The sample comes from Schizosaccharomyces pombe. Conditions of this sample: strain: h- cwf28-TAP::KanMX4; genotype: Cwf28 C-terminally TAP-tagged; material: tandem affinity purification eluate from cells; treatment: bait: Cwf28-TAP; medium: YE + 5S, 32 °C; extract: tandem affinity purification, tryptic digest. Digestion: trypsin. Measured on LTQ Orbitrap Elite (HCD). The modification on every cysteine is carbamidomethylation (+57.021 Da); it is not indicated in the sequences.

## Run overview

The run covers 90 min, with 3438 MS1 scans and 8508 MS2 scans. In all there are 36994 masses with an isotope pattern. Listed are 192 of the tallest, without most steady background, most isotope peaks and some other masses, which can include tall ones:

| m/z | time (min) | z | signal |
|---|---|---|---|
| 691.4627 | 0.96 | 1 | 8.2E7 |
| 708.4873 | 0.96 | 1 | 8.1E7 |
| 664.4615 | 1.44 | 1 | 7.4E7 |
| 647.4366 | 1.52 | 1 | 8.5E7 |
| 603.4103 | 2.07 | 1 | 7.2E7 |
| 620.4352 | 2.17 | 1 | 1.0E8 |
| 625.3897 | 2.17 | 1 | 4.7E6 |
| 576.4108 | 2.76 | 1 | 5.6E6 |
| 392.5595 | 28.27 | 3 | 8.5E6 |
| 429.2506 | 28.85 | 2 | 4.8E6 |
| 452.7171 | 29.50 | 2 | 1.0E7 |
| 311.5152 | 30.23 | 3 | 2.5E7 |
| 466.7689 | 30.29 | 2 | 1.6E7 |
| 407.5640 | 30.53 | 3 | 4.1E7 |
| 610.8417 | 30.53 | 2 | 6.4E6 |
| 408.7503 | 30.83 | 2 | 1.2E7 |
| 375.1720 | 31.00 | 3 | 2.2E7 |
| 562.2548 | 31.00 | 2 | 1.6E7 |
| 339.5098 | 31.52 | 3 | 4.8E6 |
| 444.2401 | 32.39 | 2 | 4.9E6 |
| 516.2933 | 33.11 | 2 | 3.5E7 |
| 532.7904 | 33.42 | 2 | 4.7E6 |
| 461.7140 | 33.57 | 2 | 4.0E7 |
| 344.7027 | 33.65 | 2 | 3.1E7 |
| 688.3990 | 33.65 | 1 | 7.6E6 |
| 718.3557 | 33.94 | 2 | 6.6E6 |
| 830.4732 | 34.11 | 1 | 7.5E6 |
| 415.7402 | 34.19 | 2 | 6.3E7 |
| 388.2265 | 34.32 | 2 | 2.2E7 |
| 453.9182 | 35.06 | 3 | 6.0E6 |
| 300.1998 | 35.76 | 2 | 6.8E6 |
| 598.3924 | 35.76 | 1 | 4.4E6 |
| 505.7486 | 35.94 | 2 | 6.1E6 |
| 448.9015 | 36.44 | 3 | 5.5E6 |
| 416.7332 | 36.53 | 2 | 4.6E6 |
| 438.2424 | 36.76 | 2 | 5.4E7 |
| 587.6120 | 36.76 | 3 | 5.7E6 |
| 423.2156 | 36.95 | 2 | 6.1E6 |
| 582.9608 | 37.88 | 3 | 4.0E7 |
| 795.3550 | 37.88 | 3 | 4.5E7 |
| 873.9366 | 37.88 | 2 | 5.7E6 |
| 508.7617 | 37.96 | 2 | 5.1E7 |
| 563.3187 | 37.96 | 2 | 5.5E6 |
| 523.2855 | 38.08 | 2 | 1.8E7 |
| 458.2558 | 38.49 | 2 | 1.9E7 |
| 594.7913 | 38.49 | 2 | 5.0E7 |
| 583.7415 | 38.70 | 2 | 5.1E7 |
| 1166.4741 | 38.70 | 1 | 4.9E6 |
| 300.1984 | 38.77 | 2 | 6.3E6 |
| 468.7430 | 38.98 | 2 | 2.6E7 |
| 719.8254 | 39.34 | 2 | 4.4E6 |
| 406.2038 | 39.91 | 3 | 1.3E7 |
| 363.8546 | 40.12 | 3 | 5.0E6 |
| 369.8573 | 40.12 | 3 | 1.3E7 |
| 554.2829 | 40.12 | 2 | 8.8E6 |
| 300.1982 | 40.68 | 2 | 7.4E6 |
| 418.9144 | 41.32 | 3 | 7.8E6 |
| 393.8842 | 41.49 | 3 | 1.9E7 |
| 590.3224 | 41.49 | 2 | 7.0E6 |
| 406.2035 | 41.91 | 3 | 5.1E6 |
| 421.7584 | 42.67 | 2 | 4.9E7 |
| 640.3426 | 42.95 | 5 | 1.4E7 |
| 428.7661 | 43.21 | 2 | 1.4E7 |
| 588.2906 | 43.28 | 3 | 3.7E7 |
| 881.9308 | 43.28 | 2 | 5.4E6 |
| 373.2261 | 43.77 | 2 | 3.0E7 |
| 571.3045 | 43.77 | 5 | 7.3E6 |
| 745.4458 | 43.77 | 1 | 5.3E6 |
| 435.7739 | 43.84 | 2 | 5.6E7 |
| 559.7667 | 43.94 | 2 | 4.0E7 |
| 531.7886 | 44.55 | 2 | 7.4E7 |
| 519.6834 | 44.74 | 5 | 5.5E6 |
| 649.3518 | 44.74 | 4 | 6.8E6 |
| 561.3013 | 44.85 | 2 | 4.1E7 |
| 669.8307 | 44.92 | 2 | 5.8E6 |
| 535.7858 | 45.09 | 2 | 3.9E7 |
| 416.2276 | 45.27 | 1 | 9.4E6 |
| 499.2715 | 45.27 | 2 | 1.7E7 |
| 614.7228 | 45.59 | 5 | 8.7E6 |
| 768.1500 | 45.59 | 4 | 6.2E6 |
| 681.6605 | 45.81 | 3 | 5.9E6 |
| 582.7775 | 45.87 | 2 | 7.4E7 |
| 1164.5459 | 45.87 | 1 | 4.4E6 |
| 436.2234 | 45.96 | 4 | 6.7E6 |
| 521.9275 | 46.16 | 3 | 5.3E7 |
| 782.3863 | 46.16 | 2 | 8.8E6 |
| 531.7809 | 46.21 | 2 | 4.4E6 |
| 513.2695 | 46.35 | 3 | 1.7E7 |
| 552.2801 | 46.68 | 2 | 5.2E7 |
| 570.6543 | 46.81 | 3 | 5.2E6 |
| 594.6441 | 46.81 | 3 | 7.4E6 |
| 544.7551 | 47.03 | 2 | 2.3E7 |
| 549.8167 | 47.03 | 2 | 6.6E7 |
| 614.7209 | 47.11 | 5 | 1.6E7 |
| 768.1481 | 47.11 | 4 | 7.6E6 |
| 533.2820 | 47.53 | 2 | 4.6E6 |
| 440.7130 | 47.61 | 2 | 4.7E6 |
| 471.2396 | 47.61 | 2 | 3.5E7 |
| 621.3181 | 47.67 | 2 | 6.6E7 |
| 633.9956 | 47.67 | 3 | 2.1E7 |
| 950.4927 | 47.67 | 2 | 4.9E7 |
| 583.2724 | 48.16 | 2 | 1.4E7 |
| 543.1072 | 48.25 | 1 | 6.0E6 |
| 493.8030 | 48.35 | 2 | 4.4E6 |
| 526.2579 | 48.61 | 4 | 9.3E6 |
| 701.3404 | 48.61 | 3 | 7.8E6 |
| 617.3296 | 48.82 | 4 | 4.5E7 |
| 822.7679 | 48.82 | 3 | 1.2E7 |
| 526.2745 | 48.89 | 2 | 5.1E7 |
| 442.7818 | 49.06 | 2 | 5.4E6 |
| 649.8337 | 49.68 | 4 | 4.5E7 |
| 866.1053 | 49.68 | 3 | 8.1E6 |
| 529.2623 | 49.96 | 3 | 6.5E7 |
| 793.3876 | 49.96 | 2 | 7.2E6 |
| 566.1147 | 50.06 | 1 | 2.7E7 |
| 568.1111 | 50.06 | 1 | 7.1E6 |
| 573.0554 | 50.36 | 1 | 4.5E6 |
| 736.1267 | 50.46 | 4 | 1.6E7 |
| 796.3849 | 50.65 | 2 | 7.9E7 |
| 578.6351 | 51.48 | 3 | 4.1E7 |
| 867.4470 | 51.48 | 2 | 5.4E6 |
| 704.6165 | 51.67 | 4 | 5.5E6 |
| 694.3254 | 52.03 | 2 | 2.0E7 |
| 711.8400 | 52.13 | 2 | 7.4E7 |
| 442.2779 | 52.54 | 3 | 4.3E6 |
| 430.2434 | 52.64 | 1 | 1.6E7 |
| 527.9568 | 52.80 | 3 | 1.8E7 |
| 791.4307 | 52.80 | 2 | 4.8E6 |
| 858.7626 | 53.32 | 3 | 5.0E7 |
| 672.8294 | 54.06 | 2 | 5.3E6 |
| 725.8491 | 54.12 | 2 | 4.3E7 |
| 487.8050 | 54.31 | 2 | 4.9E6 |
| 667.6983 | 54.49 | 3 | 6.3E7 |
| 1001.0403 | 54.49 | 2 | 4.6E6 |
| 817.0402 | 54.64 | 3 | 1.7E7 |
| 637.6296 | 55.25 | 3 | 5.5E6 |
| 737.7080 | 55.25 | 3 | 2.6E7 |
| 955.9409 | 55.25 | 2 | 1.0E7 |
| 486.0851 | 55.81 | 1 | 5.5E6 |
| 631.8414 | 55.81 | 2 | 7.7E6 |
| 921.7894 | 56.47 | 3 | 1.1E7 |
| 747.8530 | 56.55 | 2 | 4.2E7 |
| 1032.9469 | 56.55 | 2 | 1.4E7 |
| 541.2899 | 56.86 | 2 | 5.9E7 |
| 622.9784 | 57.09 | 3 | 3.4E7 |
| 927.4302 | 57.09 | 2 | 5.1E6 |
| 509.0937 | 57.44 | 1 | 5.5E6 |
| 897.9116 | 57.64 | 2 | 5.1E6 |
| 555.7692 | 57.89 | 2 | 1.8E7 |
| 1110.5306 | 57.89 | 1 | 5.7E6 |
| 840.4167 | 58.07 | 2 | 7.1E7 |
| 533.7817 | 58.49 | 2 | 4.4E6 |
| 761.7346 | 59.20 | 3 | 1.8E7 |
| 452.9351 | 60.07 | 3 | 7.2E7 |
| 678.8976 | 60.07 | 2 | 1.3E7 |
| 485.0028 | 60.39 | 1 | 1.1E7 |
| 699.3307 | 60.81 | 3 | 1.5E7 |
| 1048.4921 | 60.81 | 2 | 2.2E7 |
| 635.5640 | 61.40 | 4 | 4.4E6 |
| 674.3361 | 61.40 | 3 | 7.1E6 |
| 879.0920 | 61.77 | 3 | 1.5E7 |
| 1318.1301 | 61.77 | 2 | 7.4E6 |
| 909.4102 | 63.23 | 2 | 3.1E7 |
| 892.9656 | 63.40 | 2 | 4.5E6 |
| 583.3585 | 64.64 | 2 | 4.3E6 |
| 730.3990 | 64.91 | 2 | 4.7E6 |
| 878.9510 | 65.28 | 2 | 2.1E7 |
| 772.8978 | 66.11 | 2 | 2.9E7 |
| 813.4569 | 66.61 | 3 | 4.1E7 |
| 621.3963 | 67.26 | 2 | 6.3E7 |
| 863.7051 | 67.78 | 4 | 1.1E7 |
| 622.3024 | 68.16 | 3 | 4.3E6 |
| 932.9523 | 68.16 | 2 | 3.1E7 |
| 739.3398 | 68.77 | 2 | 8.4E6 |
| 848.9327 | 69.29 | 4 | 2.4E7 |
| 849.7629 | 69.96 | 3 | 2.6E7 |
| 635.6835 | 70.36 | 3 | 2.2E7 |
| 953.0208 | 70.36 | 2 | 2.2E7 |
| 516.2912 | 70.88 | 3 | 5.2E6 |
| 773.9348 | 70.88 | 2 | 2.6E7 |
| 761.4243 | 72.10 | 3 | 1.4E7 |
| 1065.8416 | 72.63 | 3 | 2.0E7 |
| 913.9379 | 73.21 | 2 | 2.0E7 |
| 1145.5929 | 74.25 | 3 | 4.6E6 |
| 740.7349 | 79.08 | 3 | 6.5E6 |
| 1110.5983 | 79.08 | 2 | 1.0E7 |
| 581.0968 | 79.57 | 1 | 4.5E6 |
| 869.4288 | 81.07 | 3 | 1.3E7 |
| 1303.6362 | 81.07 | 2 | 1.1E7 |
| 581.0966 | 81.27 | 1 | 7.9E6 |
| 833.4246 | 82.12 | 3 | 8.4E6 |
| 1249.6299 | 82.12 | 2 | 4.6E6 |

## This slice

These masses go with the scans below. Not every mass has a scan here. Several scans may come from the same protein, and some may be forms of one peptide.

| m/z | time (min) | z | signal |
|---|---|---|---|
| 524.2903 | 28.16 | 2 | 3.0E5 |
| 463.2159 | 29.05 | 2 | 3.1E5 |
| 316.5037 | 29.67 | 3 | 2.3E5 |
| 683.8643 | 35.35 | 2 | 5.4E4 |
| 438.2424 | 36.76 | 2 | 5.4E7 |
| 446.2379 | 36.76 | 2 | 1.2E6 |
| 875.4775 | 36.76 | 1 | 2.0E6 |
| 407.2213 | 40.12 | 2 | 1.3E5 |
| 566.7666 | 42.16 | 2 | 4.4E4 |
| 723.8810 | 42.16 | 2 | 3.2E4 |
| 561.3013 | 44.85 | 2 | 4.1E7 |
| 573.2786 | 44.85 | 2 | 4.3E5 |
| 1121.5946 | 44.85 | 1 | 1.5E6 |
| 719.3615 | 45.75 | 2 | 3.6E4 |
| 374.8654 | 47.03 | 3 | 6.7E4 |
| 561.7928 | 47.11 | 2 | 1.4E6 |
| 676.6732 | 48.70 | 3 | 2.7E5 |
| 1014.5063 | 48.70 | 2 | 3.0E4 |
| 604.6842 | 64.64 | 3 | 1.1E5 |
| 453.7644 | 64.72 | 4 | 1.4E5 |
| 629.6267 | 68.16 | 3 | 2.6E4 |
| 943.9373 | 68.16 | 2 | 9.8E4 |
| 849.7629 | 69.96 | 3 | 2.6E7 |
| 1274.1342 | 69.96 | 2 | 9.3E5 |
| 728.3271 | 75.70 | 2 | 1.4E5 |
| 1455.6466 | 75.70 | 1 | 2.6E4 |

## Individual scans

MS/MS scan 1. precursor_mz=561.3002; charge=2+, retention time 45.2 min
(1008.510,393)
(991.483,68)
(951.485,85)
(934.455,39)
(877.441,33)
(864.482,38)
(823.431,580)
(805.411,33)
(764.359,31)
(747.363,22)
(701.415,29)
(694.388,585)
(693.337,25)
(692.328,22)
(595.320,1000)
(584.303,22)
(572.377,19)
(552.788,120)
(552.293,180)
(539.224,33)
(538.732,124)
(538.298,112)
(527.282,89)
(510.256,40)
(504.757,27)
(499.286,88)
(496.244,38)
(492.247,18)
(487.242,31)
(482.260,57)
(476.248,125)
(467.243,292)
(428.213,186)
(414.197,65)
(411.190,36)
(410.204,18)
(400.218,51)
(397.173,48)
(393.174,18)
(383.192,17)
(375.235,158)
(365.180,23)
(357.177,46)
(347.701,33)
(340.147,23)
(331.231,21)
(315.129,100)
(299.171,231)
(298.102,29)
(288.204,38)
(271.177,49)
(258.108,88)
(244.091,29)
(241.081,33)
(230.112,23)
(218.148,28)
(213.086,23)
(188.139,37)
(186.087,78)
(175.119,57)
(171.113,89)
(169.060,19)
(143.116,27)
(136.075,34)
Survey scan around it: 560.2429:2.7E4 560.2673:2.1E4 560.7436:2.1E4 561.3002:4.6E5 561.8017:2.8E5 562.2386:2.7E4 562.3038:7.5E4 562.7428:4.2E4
Matched peaks: 175.119 is y1 +R; 288.204 is y2 +I; 375.235 is y3 +S; 538.298 is y4 +Y; 595.320 is y5 +G; 694.388 is y6 +V; 347.701 is y6²⁺; 823.431 is y7 +E; 951.485 is y8 +Q; 476.248 is y8²⁺; 1008.510 is y9 +G; 504.757 is y9²⁺; 171.113 is b2 +LG; 299.171 is b3 +Q; 428.213 is b4 +E; 527.282 is b5 +V; 584.303 is b6 +G; 747.363 is b7 +Y; 934.455 is y8-NH3; 467.243 is y8-H2O²⁺; 991.483 is y9-NH3; 496.244 is y9-NH3²⁺; 410.204 is b4-H2O; 411.190 is b4-NH3; 510.256 is b5-NH3; 143.116 is a2; 271.177 is a3; 400.218 is a4; 499.286 is a5; 552.293 is precursor-H2O²⁺; 552.788 is precursor-NH3²⁺; 186.087 is GQ internal; 230.112 is QE-CO internal; 258.108 is QE internal; 315.129 is GQE internal; 357.177 is QEV internal; 414.197 is GQEV internal; 136.075 is imm. Y
Ranking:
  LGQEVGYSIR (99%)

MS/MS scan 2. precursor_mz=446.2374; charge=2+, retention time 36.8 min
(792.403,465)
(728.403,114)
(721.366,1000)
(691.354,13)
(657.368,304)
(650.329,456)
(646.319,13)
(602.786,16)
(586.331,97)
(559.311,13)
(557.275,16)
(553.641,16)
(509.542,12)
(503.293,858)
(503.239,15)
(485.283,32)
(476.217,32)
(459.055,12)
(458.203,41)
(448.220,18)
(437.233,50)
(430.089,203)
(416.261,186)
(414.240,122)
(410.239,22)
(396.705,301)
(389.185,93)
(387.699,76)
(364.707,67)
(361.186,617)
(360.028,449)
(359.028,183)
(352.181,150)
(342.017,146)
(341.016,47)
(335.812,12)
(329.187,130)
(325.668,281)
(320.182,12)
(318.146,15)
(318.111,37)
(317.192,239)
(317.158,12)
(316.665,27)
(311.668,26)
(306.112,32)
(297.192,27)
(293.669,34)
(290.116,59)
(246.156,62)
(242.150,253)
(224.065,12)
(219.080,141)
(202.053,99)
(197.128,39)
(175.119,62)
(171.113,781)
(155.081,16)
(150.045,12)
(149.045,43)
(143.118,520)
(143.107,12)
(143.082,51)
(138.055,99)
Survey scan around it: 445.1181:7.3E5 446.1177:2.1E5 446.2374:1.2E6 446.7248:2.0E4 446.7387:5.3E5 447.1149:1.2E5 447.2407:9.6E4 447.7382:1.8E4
Matched peaks: 175.119 is y1 +R; 246.156 is y2 +A; 317.192 is y3 +A; 416.261 is y4 +V; 503.293 is y5 +S; 650.329 is y6 +M[Oxidation]; 325.668 is y6²⁺; 721.366 is y7 +A; 361.186 is y7²⁺; 792.403 is y8 +A; 396.705 is y8²⁺; 171.113 is b2 +VA; 242.150 is b3 +A; 389.185 is b4 +M[Oxidation]; 476.217 is b5 +S; 646.319 is b7 +VA; 485.283 is y5-H2O; 586.331 is y6-CH4SO; 293.669 is y6-CH4SO²⁺; 316.665 is y6-H2O²⁺; 317.158 is y6-NH3²⁺; 657.368 is y7-CH4SO; 329.187 is y7-CH4SO²⁺; 352.181 is y7-H2O²⁺; 728.403 is y8-CH4SO; 364.707 is y8-CH4SO²⁺; 387.699 is y8-H2O²⁺; 458.203 is b5-H2O; 557.275 is b6-H2O; 143.118 is a2; 448.220 is a5; 414.240 is precursor-CH4SO²⁺; 437.233 is precursor-H2O²⁺; 143.082 is AA internal; 219.080 is AM[Oxidation] internal; 290.116 is AAM[Oxidation] internal; 306.112 is AM[Oxidation]S internal
Ranking:
  VAAM[Oxidation]SVAAR (99%)

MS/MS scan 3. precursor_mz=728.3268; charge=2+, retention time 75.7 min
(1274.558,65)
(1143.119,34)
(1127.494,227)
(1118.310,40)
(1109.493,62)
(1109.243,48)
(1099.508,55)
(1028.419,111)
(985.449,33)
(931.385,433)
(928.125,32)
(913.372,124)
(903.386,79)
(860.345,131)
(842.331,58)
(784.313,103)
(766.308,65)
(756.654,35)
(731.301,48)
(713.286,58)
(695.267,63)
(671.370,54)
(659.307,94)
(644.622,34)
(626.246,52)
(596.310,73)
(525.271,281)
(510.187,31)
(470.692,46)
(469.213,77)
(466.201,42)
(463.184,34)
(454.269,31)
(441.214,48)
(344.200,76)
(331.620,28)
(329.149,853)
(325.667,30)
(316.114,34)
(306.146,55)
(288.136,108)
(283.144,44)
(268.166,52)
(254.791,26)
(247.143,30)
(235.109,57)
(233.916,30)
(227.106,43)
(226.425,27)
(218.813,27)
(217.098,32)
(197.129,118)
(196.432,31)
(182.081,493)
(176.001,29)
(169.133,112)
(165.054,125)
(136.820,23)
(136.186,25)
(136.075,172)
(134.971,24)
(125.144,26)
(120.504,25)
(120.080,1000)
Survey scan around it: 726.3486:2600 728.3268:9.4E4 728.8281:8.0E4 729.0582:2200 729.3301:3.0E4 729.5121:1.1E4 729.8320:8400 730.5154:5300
Matched peaks: 182.081 is y1 +Y; 329.149 is y2 +F; 525.271 is y4 +PV; 596.310 is y5 +A; 235.109 is b2 +FS; 306.146 is b3 +A; 469.213 is b4 +Y; 731.301 is b6 +FD; 860.345 is b7 +E; 931.385 is b8 +A; 1028.419 is b9 +P; 1127.494 is b10 +V; 1274.558 is b11 +F; 217.098 is b2-H2O; 288.136 is b3-H2O; 713.286 is b6-H2O; 842.331 is b7-H2O; 913.372 is b8-H2O; 1109.493 is b10-H2O; 441.214 is a4; 903.386 is a8; 1099.508 is a10; 169.133 is PV-CO internal; 197.129 is PV internal; 247.143 is VF internal; 268.166 is APV internal; 316.114 is DEA internal; 463.184 is FDEA internal; 120.080 is imm. F; 136.075 is imm. Y
Ranking:
  FSAYFDEAPVFY (99%)

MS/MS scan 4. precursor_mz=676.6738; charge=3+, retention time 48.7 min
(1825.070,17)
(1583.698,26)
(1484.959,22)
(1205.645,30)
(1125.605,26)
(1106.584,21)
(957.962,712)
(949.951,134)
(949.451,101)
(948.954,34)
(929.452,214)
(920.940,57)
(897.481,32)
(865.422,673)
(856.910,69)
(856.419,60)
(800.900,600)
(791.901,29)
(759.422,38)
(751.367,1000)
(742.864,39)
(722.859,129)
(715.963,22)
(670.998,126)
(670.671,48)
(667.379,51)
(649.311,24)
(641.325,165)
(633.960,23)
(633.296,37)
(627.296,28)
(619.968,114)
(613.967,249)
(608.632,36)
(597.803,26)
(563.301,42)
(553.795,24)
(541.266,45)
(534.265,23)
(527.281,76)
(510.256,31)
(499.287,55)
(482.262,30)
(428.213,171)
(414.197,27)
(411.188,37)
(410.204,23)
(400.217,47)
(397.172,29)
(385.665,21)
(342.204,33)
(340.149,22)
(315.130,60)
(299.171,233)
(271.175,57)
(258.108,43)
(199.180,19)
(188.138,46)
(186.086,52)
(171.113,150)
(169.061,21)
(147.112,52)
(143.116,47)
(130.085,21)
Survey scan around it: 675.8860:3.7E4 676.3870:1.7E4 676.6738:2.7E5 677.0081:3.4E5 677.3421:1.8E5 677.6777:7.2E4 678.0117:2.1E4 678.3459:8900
Relative to scan 1, the neutral mass is about 906.41 Da heavier. Shared peaks include that scan's b2, b3, b4 and b5. Shifted by that mass, divided by the ion's charge: that scan's y6²⁺ to 800.900 (y14²⁺ here), y8²⁺ to 929.452 (y16²⁺ here), y9²⁺ to 957.962 (y17²⁺ here).
Matched peaks: 147.112 is y1 +K; 649.311 is y6; 541.266 is y9²⁺ +RFE; 597.803 is y10²⁺ +I; 641.325 is y11²⁺ +S; 722.859 is y12²⁺ +Y; 751.367 is y13²⁺ +G; 800.900 is y14²⁺ +V; 865.422 is y15²⁺ +E; 929.452 is y16²⁺ +Q; 619.968 is y16³⁺; 957.962 is y17²⁺ +G; 171.113 is b2 +LG; 299.171 is b3 +Q; 428.213 is b4 +E; 527.281 is b5 +V; 130.085 is y1-NH3; 791.901 is y14-H2O²⁺; 856.419 is y15-H2O²⁺; 856.910 is y15-NH3²⁺; 920.940 is y16-NH3²⁺; 948.954 is y17-H2O²⁺; 949.451 is y17-NH3²⁺; 410.204 is b4-H2O; 411.188 is b4-NH3; 510.256 is b5-NH3; 143.116 is a2; 271.175 is a3; 400.217 is a4; 499.287 is a5; 670.671 is precursor-H2O³⁺; 670.998 is precursor-NH3³⁺; 186.086 is GQ internal; 258.108 is QE internal; 315.130 is GQE internal; 414.197 is GQEV internal; 949.951 is y17-NH3²⁺ iso1
Ranking:
  LGQEVGYSIRFENATSEK (99%)

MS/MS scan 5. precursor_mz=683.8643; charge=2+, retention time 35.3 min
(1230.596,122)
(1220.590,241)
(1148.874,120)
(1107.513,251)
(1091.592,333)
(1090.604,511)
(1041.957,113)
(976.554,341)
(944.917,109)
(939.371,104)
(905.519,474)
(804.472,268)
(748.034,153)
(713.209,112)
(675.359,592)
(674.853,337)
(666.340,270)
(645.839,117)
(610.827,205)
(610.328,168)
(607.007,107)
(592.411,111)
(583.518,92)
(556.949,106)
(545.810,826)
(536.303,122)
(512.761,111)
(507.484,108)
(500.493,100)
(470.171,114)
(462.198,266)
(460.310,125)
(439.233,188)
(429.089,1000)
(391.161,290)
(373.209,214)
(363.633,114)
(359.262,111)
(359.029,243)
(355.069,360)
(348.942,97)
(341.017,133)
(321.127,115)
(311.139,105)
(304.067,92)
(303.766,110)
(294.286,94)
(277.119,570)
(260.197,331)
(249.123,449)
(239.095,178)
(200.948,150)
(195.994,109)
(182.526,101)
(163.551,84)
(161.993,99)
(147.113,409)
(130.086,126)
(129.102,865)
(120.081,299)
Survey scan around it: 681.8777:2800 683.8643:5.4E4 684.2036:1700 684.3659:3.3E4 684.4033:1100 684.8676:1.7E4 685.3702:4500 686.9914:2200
Matched peaks: 147.113 is y1 +K; 260.197 is y2 +I; 359.262 is y3 +V; 460.310 is y4 +T; 804.472 is y7 +SEK; 905.519 is y8 +T; 976.554 is y9 +A; 1090.604 is y10 +N; 545.810 is y10²⁺; 610.328 is y11²⁺ +E; 277.119 is b2 +FE; 391.161 is b3 +N; 462.198 is b4 +A; 1107.513 is b10; 129.102 is y1-H2O; 130.086 is y1-NH3; 249.123 is a2; 674.853 is precursor-H2O²⁺; 675.359 is precursor-NH3²⁺; 120.081 is imm. F; 610.827 is y11²⁺ iso1
Ranking:
  FENATSEKTVIK (99%)

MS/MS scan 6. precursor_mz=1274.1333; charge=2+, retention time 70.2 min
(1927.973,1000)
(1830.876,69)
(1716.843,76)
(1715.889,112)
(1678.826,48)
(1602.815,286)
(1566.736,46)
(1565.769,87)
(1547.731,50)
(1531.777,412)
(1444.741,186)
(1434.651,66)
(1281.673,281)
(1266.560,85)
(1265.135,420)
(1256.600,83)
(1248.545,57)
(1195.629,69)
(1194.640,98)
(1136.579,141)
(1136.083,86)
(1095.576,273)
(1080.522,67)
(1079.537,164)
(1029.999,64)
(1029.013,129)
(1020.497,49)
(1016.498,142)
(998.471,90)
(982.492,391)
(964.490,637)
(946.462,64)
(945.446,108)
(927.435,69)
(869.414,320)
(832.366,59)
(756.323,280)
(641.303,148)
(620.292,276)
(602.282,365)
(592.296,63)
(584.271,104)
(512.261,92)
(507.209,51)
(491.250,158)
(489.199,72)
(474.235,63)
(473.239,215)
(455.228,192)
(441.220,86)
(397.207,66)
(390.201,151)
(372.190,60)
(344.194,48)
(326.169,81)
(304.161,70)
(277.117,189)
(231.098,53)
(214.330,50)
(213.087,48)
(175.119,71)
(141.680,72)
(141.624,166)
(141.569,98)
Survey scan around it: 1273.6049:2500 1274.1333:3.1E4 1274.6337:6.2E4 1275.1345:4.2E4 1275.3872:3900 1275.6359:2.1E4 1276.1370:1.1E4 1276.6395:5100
Matched peaks: 175.119 is y1 +R; 304.161 is y2 +E; 441.220 is y3 +H; 512.261 is y4 +A; 641.303 is y5 +E; 756.323 is y6 +D; 869.414 is y7 +I; 982.492 is y8 +I; 1095.576 is y9 +I; 1194.640 is y10 +V; 1281.673 is y11 +S; 1444.741 is y12 +Y; 1531.777 is y13 +S; 1602.815 is y14 +A; 1715.889 is y15 +L; 1927.973 is y17 +PD; 964.490 is y17²⁺; 1029.013 is y18²⁺ +E; 1079.537 is y19²⁺ +T; 1136.083 is y20²⁺ +L; 277.117 is b2 +EF; 390.201 is b3 +L; 491.250 is b4 +T; 620.292 is b5 +E; 832.366 is b7 +PD; 945.446 is b8 +L; 1016.498 is b9 +A; 1565.769 is b14; 1020.497 is y18-NH3²⁺; 372.190 is b3-H2O; 473.239 is b4-H2O; 602.282 is b5-H2O; 927.435 is b8-H2O; 998.471 is b9-H2O; 592.296 is a5; 1265.135 is precursor-H2O²⁺; 213.087 is PD internal; 231.098 is TE internal; 326.169 is PDL internal; 397.207 is PDLA internal; 1136.579 is y20²⁺ iso1
Ranking:
  EFLTEPDLASYSVIIIDEAHER (99%)

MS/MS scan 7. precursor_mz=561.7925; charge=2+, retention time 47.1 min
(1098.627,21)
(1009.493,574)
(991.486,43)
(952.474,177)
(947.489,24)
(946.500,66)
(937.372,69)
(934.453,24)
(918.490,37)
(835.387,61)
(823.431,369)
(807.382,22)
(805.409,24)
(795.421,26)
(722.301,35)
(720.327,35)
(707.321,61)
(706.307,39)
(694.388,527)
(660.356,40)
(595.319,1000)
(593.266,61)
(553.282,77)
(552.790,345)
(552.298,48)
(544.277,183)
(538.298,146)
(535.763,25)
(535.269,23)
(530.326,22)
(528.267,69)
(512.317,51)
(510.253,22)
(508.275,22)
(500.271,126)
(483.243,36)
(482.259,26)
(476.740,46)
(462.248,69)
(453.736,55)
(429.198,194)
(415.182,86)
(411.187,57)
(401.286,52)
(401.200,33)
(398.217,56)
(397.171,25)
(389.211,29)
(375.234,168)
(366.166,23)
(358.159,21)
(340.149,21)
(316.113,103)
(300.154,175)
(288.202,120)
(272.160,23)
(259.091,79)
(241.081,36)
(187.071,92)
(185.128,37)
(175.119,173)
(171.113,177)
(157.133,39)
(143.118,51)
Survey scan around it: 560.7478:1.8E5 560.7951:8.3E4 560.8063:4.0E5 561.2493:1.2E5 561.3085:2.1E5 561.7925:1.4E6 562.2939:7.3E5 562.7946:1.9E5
Compared with scan 1, this peptide measures about 0.98 Da heavier. Shared peaks include that scan's b2, y1, y2, y3, y4, y5, y6 and y7. Shifted by that mass, divided by the ion's charge: scan 1's b3 to 300.154, b4 to 429.198, b5 to 528.267, y8 to 952.474, y8²⁺ to 476.740.
Matched peaks: 175.119 is y1 +R; 288.202 is y2 +I; 375.234 is y3 +S; 538.298 is y4 +Y; 595.319 is y5 +G; 694.388 is y6 +V; 823.431 is y7 +E; 952.474 is y8 +Q[Deamidated]; 476.740 is y8²⁺; 1009.493 is y9 +G; 171.113 is b2 +LG; 300.154 is b3 +Q[Deamidated]; 429.198 is b4 +E; 528.267 is b5 +V; 835.387 is b8 +GYS; 991.486 is y9-H2O; 411.187 is b4-H2O; 510.253 is b5-H2O; 143.118 is a2; 272.160 is a3; 401.200 is a4; 500.271 is a5; 807.382 is a8; 552.790 is precursor-H2O²⁺; 553.282 is precursor-NH3²⁺; 187.071 is GQ[Deamidated] internal; 241.081 is Q[Deamidated]E-H2O internal; 259.091 is Q[Deamidated]E internal; 316.113 is GQ[Deamidated]E internal; 340.149 is Q[Deamidated]EV-H2O internal; 358.159 is Q[Deamidated]EV internal; 415.182 is GQ[Deamidated]EV internal
Ranking:
  LGQ[Deamidated]EVGYSIR (99%)

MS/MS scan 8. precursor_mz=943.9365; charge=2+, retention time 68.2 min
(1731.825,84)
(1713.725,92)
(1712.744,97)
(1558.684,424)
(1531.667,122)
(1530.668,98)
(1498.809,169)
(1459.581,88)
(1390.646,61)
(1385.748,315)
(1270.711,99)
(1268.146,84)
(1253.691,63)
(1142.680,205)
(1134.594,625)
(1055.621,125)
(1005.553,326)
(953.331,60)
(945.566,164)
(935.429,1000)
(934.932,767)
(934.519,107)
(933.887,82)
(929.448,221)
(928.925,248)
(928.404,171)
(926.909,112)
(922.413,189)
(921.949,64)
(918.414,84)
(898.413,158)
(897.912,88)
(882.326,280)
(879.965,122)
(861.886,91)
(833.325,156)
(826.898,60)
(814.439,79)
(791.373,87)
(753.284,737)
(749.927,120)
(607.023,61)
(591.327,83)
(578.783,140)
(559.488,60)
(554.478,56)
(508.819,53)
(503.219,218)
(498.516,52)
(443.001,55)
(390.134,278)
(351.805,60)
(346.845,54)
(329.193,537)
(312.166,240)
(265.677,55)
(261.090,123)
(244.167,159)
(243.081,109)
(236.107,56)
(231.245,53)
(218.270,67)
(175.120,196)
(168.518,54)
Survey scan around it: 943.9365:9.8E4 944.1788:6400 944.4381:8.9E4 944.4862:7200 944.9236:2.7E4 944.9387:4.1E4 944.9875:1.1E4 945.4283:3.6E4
Matched peaks: 175.120 is y1 +R; 329.193 is y3 +PG; 591.327 is y5 +YV; 934.519 is y8 +PVF; 1005.553 is y9 +A; 1134.594 is y10 +E; 791.373 is y13²⁺ +YFD[Cation:Na]; 826.898 is y14²⁺ +A; 753.284 is b6; 882.326 is b7 +E; 1558.684 is b13; 1712.744 is b15 +PG; 312.166 is y3-NH3; 861.886 is y15-NH3²⁺; 934.932 is precursor-H2O²⁺; 935.429 is precursor-NH3²⁺
Ranking:
  FSAYFDEAPVFYVPGR with a sodium ion in place of a proton (+21.982 Da) (unlocalised) (90%)

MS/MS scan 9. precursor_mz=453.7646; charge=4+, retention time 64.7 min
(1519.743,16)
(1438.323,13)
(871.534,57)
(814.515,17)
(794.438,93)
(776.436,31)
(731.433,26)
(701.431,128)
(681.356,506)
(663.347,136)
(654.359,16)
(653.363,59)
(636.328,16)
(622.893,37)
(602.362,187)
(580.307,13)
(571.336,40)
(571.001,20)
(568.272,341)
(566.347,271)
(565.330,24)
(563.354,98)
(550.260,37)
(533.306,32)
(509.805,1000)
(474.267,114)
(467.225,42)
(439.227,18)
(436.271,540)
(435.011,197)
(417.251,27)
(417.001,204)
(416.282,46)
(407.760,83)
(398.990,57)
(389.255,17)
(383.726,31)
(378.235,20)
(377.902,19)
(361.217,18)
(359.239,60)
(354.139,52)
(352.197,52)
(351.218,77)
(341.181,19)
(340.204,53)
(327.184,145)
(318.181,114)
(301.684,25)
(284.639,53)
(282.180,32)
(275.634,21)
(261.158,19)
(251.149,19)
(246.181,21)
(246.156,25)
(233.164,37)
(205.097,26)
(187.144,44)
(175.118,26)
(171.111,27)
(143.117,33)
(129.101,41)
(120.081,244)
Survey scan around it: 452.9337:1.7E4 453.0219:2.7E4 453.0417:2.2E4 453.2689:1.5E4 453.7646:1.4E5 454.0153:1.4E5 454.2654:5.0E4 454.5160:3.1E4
Matched peaks: 175.118 is y1 +R; 246.156 is y2 +A; 359.239 is y3 +I; 474.267 is y4 +D; 602.362 is y5 +K; 301.684 is y5²⁺; 701.431 is y6 +V; 351.218 is y6²⁺; 814.515 is y7 +L; 407.760 is y7²⁺; 871.534 is y8 +G; 436.271 is y8²⁺; 509.805 is y9²⁺ +F; 340.204 is y9³⁺; 566.347 is y10²⁺ +L; 377.902 is y10³⁺; 622.893 is y11²⁺ +I; 533.306 is y14³⁺ +HTD; 571.001 is y15³⁺ +L; 352.197 is b3 +TLH; 568.272 is b5 +TD; 284.639 is b5²⁺; 681.356 is b6 +I; 341.181 is b6²⁺; 794.438 is b7 +L; 550.260 is b5-H2O; 275.634 is b5-H2O²⁺; 663.347 is b6-H2O; 776.436 is b7-H2O; 187.144 is a2; 653.363 is a6; 143.117 is GL-CO internal; 171.111 is GL internal; 205.097 is FG internal; 233.164 is LF-CO internal; 251.149 is LH internal; 261.158 is LF internal; 318.181 is LFG internal; 354.139 is HTD internal; 417.251 is FGLV internal; 467.225 is LHTD internal; 120.081 is imm. F; 378.235 is y10³⁺ iso1; 571.336 is y15³⁺ iso1
Ranking:
  TLHTDILFGLVKDIAR (99%)

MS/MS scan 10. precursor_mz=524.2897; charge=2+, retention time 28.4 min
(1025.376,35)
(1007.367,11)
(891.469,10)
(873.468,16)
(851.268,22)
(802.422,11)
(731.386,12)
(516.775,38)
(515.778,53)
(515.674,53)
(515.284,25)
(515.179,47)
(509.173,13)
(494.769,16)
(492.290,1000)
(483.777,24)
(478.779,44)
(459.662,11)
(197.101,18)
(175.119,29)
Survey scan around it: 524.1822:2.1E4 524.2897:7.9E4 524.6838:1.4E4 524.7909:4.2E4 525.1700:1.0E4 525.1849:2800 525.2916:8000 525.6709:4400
Matched peaks: 175.119 is y1 +R; 891.469 is y9; 731.386 is b7; 802.422 is b8 +A; 873.468 is b9 +A; 492.290 is precursor-CH4SO²⁺; 515.284 is precursor-H2O²⁺; 515.778 is precursor-NH3²⁺
Ranking:
  RVAAM[Oxidation]SVAAR (90%)

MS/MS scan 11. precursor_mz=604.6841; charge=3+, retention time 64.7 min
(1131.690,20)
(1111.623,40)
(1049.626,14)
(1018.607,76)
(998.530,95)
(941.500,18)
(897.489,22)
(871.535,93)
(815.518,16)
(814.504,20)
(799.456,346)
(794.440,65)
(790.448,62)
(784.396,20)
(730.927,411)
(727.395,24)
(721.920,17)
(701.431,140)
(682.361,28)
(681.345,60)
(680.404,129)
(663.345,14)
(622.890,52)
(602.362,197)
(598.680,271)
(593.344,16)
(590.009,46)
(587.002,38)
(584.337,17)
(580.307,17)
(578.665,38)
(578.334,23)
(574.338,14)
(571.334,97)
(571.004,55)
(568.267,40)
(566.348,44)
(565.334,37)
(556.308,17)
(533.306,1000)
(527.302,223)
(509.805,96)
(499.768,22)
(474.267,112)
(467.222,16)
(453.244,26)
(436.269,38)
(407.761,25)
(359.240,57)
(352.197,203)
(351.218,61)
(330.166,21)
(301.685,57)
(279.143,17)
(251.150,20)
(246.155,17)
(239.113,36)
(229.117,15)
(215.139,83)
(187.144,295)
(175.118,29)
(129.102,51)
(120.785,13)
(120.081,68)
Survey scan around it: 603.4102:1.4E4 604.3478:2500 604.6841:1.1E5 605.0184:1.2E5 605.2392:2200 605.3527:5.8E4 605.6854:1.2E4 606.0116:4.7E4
The same neutral mass as scan 9, at another charge and at about the same time. The peaks in common include that scan's y7²⁺, y8, y8²⁺, y9²⁺, y10²⁺, y11²⁺, y14³⁺ and y15³⁺.
Matched peaks: 175.118 is y1 +R; 246.155 is y2 +A; 359.240 is y3 +I; 474.267 is y4 +D; 602.362 is y5 +K; 301.685 is y5²⁺; 701.431 is y6 +V; 351.218 is y6²⁺; 407.761 is y7²⁺ +L; 871.535 is y8 +G; 436.269 is y8²⁺; 1018.607 is y9 +F; 509.805 is y9²⁺; 1131.690 is y10 +L; 566.348 is y10²⁺; 622.890 is y11²⁺ +I; 680.404 is y12²⁺ +D; 730.927 is y13²⁺ +T; 799.456 is y14²⁺ +H; 533.306 is y14³⁺; 571.004 is y15³⁺ +L; 215.139 is b2 +TL; 352.197 is b3 +H; 453.244 is b4 +T; 568.267 is b5 +D; 794.440 is b7 +IL; 941.500 is b8 +F; 998.530 is b9 +G; 499.768 is b9²⁺; 1111.623 is b10 +L; 556.308 is b10²⁺; 721.920 is y13-H2O²⁺; 790.448 is y14-H2O²⁺; 663.345 is b6-H2O; 187.144 is a2; 598.680 is precursor-H2O³⁺; 229.117 is DI internal; 239.113 is HT internal; 251.150 is LH internal; 330.166 is TDI internal; 467.222 is LHTD internal; 120.081 is imm. F; 571.334 is y15³⁺ iso1
Ranking:
  TLHTDILFGLVKDIAR (99%)

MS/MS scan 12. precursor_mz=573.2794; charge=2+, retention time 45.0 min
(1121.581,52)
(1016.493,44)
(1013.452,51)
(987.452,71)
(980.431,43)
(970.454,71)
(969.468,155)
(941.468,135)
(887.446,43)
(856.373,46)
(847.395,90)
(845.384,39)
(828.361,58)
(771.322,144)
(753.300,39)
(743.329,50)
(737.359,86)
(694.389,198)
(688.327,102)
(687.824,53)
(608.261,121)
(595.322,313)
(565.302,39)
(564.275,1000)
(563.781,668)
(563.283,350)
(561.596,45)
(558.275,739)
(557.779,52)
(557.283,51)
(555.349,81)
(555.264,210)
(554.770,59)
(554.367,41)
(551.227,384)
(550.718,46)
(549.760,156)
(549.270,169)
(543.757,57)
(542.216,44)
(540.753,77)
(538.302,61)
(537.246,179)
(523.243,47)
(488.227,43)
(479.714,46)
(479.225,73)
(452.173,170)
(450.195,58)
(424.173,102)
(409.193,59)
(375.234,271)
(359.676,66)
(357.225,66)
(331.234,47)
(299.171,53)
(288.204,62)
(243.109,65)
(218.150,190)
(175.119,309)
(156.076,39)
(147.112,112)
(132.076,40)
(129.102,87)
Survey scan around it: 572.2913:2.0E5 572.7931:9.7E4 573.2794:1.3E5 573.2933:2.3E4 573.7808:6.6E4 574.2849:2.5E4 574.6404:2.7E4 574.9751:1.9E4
Against scan 1, the neutral mass is about 23.96 Da heavier. The peaks in common include scan 1's b3, y1, y2, y3, y4, y5 and y6. Moved by the same mass, divided by the ion's charge: that scan's b4 to 452.173, b6 to 608.261, b7 to 771.322, y7 to 847.395, y8²⁺ to 488.227.
Matched peaks: 175.119 is y1 +R; 288.204 is y2 +I; 375.234 is y3 +S; 538.302 is y4 +Y; 595.322 is y5 +G; 694.389 is y6 +V; 847.395 is y7 +E[Cation:Al]; 488.227 is y8²⁺ +Q; 299.171 is b3 +LGQ; 452.173 is b4 +E[Cation:Al]; 608.261 is b6 +VG; 771.322 is b7 +Y; 357.225 is y3-H2O; 479.225 is y8-H2O²⁺; 479.714 is y8-NH3²⁺; 743.329 is a7; 564.275 is precursor-H2O²⁺
Ranking:
  LGQEVGYSIR and an aluminium ion in place of three protons (+23.958 Da), position not fixed by the fragments (90%)

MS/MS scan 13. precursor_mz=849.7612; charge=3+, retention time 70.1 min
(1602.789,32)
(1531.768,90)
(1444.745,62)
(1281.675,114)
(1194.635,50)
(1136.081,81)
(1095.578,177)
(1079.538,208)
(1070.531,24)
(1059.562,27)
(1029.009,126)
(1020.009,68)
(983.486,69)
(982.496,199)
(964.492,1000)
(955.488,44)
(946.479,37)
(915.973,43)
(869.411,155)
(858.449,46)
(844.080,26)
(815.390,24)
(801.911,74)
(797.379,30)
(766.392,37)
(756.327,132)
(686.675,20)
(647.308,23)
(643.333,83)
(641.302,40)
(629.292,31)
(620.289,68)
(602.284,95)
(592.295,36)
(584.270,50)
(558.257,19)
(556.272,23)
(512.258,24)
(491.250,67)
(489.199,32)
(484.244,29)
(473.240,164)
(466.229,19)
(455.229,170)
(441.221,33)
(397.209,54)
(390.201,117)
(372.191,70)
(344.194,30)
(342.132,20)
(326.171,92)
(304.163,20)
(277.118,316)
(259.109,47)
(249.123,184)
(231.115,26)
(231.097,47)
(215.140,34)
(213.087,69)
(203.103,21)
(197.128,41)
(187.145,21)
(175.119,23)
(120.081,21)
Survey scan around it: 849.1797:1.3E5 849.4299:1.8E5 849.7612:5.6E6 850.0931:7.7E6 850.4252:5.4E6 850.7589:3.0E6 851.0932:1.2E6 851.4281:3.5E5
The same neutral mass as scan 6, in a different charge state and at about the same time. Shared peaks include scan 6's y9, y11, y12, y13, y17²⁺, y18²⁺, y19²⁺ and y20²⁺.
Matched peaks: 175.119 is y1 +R; 304.163 is y2 +E; 441.221 is y3 +H; 512.258 is y4 +A; 641.302 is y5 +E; 756.327 is y6 +D; 869.411 is y7 +I; 982.496 is y8 +I; 1095.578 is y9 +I; 1281.675 is y11 +SV; 1444.745 is y12 +Y; 1531.768 is y13 +S; 766.392 is y13²⁺; 801.911 is y14²⁺ +A; 858.449 is y15²⁺ +L; 915.973 is y16²⁺ +D; 964.492 is y17²⁺ +P; 1029.009 is y18²⁺ +E; 1079.538 is y19²⁺ +T; 1136.081 is y20²⁺ +L; 277.118 is b2 +EF; 390.201 is b3 +L; 491.250 is b4 +T; 620.289 is b5 +E; 955.488 is y17-H2O²⁺; 1020.009 is y18-H2O²⁺; 1070.531 is y19-H2O²⁺; 259.109 is b2-H2O; 372.191 is b3-H2O; 473.240 is b4-H2O; 602.284 is b5-H2O; 249.123 is a2; 592.295 is a5; 844.080 is precursor-NH3³⁺; 187.145 is LT-CO internal; 197.128 is LT-H2O internal; 203.103 is TE-CO internal; 213.087 is PD internal; 215.140 is LT internal; 231.097 is TE internal; 326.171 is PDL internal; 342.132 is EPD internal; 397.209 is PDLA internal; 484.244 is PDLAS internal; 647.308 is PDLASY internal; 120.081 is imm. F
Ranking:
  EFLTEPDLASYSVIIIDEAHER (99%)

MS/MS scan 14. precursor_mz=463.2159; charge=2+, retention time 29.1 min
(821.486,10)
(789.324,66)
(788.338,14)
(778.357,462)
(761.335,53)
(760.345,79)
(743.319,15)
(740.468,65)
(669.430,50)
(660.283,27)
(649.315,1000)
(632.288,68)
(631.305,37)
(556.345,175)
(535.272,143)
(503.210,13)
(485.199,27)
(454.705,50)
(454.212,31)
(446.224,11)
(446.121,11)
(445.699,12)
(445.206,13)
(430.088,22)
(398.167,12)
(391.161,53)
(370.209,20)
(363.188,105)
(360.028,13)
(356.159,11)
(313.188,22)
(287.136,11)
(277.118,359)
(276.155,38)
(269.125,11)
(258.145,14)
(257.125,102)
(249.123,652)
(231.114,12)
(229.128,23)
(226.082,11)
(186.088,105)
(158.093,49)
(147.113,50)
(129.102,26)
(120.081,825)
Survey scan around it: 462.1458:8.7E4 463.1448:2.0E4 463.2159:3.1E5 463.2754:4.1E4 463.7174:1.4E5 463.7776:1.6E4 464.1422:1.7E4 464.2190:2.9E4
Compared with scan 5, the neutral mass is about 441.30 Da lighter. Recurring here: scan 5's b2, b3 and y1. Shifted by that mass: that scan's y10 to 649.315 (y6 here).
Matched peaks: 147.113 is y1 +K; 276.155 is y2 +E; 363.188 is y3 +S; 535.272 is y5 +AT; 649.315 is y6 +N; 778.357 is y7 +E; 277.118 is b2 +FE; 391.161 is b3 +N; 129.102 is y1-H2O; 258.145 is y2-H2O; 446.224 is y4-H2O; 631.305 is y6-H2O; 632.288 is y6-NH3; 760.345 is y7-H2O; 761.335 is y7-NH3; 249.123 is a2; 454.212 is precursor-H2O²⁺; 454.705 is precursor-NH3²⁺; 158.093 is NA-CO internal; 186.088 is NA internal; 269.125 is NAT-H2O internal; 287.136 is NAT internal; 120.081 is imm. F
Ranking:
  FENATSEK (99%)

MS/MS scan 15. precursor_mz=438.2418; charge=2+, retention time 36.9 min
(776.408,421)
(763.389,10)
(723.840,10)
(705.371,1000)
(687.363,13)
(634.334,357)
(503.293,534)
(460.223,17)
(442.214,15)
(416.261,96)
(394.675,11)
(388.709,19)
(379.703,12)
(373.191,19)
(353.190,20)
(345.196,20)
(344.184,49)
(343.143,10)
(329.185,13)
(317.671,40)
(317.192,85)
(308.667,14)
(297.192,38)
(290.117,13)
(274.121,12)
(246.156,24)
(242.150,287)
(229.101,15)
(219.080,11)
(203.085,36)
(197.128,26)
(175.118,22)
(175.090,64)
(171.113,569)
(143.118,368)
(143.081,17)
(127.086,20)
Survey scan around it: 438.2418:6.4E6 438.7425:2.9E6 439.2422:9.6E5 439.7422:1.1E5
Against scan 2, the neutral mass is about 15.99 Da lighter. Recurring here: scan 2's b2, b3, y1, y2, y3, y4 and y5. Moved by the same mass, divided by the ion's charge: scan 2's b4 to 373.191, b5 to 460.223, y6 to 634.334, y6²⁺ to 317.671, y7 to 705.371.
Matched peaks: 175.118 is y1 +R; 246.156 is y2 +A; 317.192 is y3 +A; 416.261 is y4 +V; 503.293 is y5 +S; 634.334 is y6 +M; 317.671 is y6²⁺; 705.371 is y7 +A; 353.190 is y7²⁺; 776.408 is y8 +A; 388.709 is y8²⁺; 171.113 is b2 +VA; 242.150 is b3 +A; 373.191 is b4 +M; 460.223 is b5 +S; 308.667 is y6-H2O²⁺; 687.363 is y7-H2O; 344.184 is y7-H2O²⁺; 379.703 is y8-H2O²⁺; 442.214 is b5-H2O; 143.118 is a2; 345.196 is a4; 143.081 is AA internal; 175.090 is AM-CO internal; 203.085 is AM internal; 219.080 is MS internal; 274.121 is AAM internal; 290.117 is AMS internal; 329.185 is SVAA internal
Ranking:
  VAAMSVAAR (99%)

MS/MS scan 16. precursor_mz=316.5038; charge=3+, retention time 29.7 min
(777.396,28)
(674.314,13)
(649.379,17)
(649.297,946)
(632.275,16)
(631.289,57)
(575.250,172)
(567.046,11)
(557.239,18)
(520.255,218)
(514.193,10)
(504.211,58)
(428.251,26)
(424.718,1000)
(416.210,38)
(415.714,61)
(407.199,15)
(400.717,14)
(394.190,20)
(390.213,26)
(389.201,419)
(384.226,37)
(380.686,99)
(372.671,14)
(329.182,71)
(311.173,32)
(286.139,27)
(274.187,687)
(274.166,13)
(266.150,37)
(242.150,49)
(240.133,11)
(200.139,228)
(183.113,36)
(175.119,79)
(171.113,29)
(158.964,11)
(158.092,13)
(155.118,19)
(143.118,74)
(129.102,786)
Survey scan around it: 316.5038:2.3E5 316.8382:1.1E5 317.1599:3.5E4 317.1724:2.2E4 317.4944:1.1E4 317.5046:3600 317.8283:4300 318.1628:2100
Matched peaks: 175.119 is y1 +R; 274.187 is y2 +V; 520.255 is y4 +MD; 649.297 is y5 +E; 777.396 is y6 +K; 389.201 is y6²⁺; 424.718 is y7²⁺ +A; 171.113 is b2 +VA; 428.251 is b4 +KE; 674.314 is b6 +MD; 158.092 is y1-NH3; 631.289 is y5-H2O; 632.275 is y5-NH3; 380.686 is y6-NH3²⁺; 415.714 is y7-H2O²⁺; 143.118 is a2; 200.139 is AK internal; 311.173 is AKE-H2O internal; 329.182 is AKE internal; 504.211 is KEMD internal
Ranking:
  VAKEMDVR (99%)

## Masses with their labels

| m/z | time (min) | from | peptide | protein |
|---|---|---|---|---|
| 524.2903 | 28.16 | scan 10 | RVAAM[Oxidation]SVAAR | cdc28 |
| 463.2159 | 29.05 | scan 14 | FENATSEK | cdc28 |
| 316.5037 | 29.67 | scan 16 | VAKEMDVR | cdc28 |
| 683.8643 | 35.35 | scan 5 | FENATSEKTVIK | cdc28 |
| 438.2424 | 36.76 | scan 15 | VAAMSVAAR | cdc28 |
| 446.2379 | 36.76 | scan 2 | VAAM[Oxidation]SVAAR | cdc28 |
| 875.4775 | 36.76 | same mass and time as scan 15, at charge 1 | VAAMSVAAR | cdc28 |
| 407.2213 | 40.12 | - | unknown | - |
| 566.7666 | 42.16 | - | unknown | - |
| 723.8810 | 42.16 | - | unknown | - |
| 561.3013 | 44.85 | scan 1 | LGQEVGYSIR | cdc28 |
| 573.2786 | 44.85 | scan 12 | LGQEVGYSIR with an aluminium ion in place of three protons (+23.958 Da) (unlocalised) | cdc28 |
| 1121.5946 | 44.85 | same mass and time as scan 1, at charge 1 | LGQEVGYSIR | cdc28 |
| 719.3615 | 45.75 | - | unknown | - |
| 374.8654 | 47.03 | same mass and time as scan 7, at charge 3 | LGQ[Deamidated]EVGYSIR | cdc28 |
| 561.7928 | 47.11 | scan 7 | LGQ[Deamidated]EVGYSIR | cdc28 |
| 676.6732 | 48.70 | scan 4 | LGQEVGYSIRFENATSEK | cdc28 |
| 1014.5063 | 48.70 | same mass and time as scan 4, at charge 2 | LGQEVGYSIRFENATSEK | cdc28 |
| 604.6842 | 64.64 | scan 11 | TLHTDILFGLVKDIAR | cdc28 |
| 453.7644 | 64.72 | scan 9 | TLHTDILFGLVKDIAR | cdc28 |
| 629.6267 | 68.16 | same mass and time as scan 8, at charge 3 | FSAYFDEAPVFYVPGR and a sodium ion in place of a proton (+21.982 Da), position not fixed by the fragments | cdc28 |
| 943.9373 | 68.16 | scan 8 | FSAYFDEAPVFYVPGR + a sodium ion in place of a proton (+21.982 Da) (site open) | cdc28 |
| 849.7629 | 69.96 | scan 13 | EFLTEPDLASYSVIIIDEAHER | cdc28 |
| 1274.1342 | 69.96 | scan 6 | EFLTEPDLASYSVIIIDEAHER | cdc28 |
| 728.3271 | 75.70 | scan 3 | FSAYFDEAPVFY | cdc28 |
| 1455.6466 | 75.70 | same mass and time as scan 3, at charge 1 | FSAYFDEAPVFY | cdc28 |

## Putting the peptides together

- Scans 1, 2, 3, 4, 5, 6, 7, 8, 9, 10, 11, 12, 13, 14, 15 and 16: 11 peptides of Pre-mRNA-splicing factor ATP-dependent RNA helicase-like protein cdc28 (cdc28, Q10752). These scans cover residues 474-513, 523-560 and 579-594 of its 1055 residues.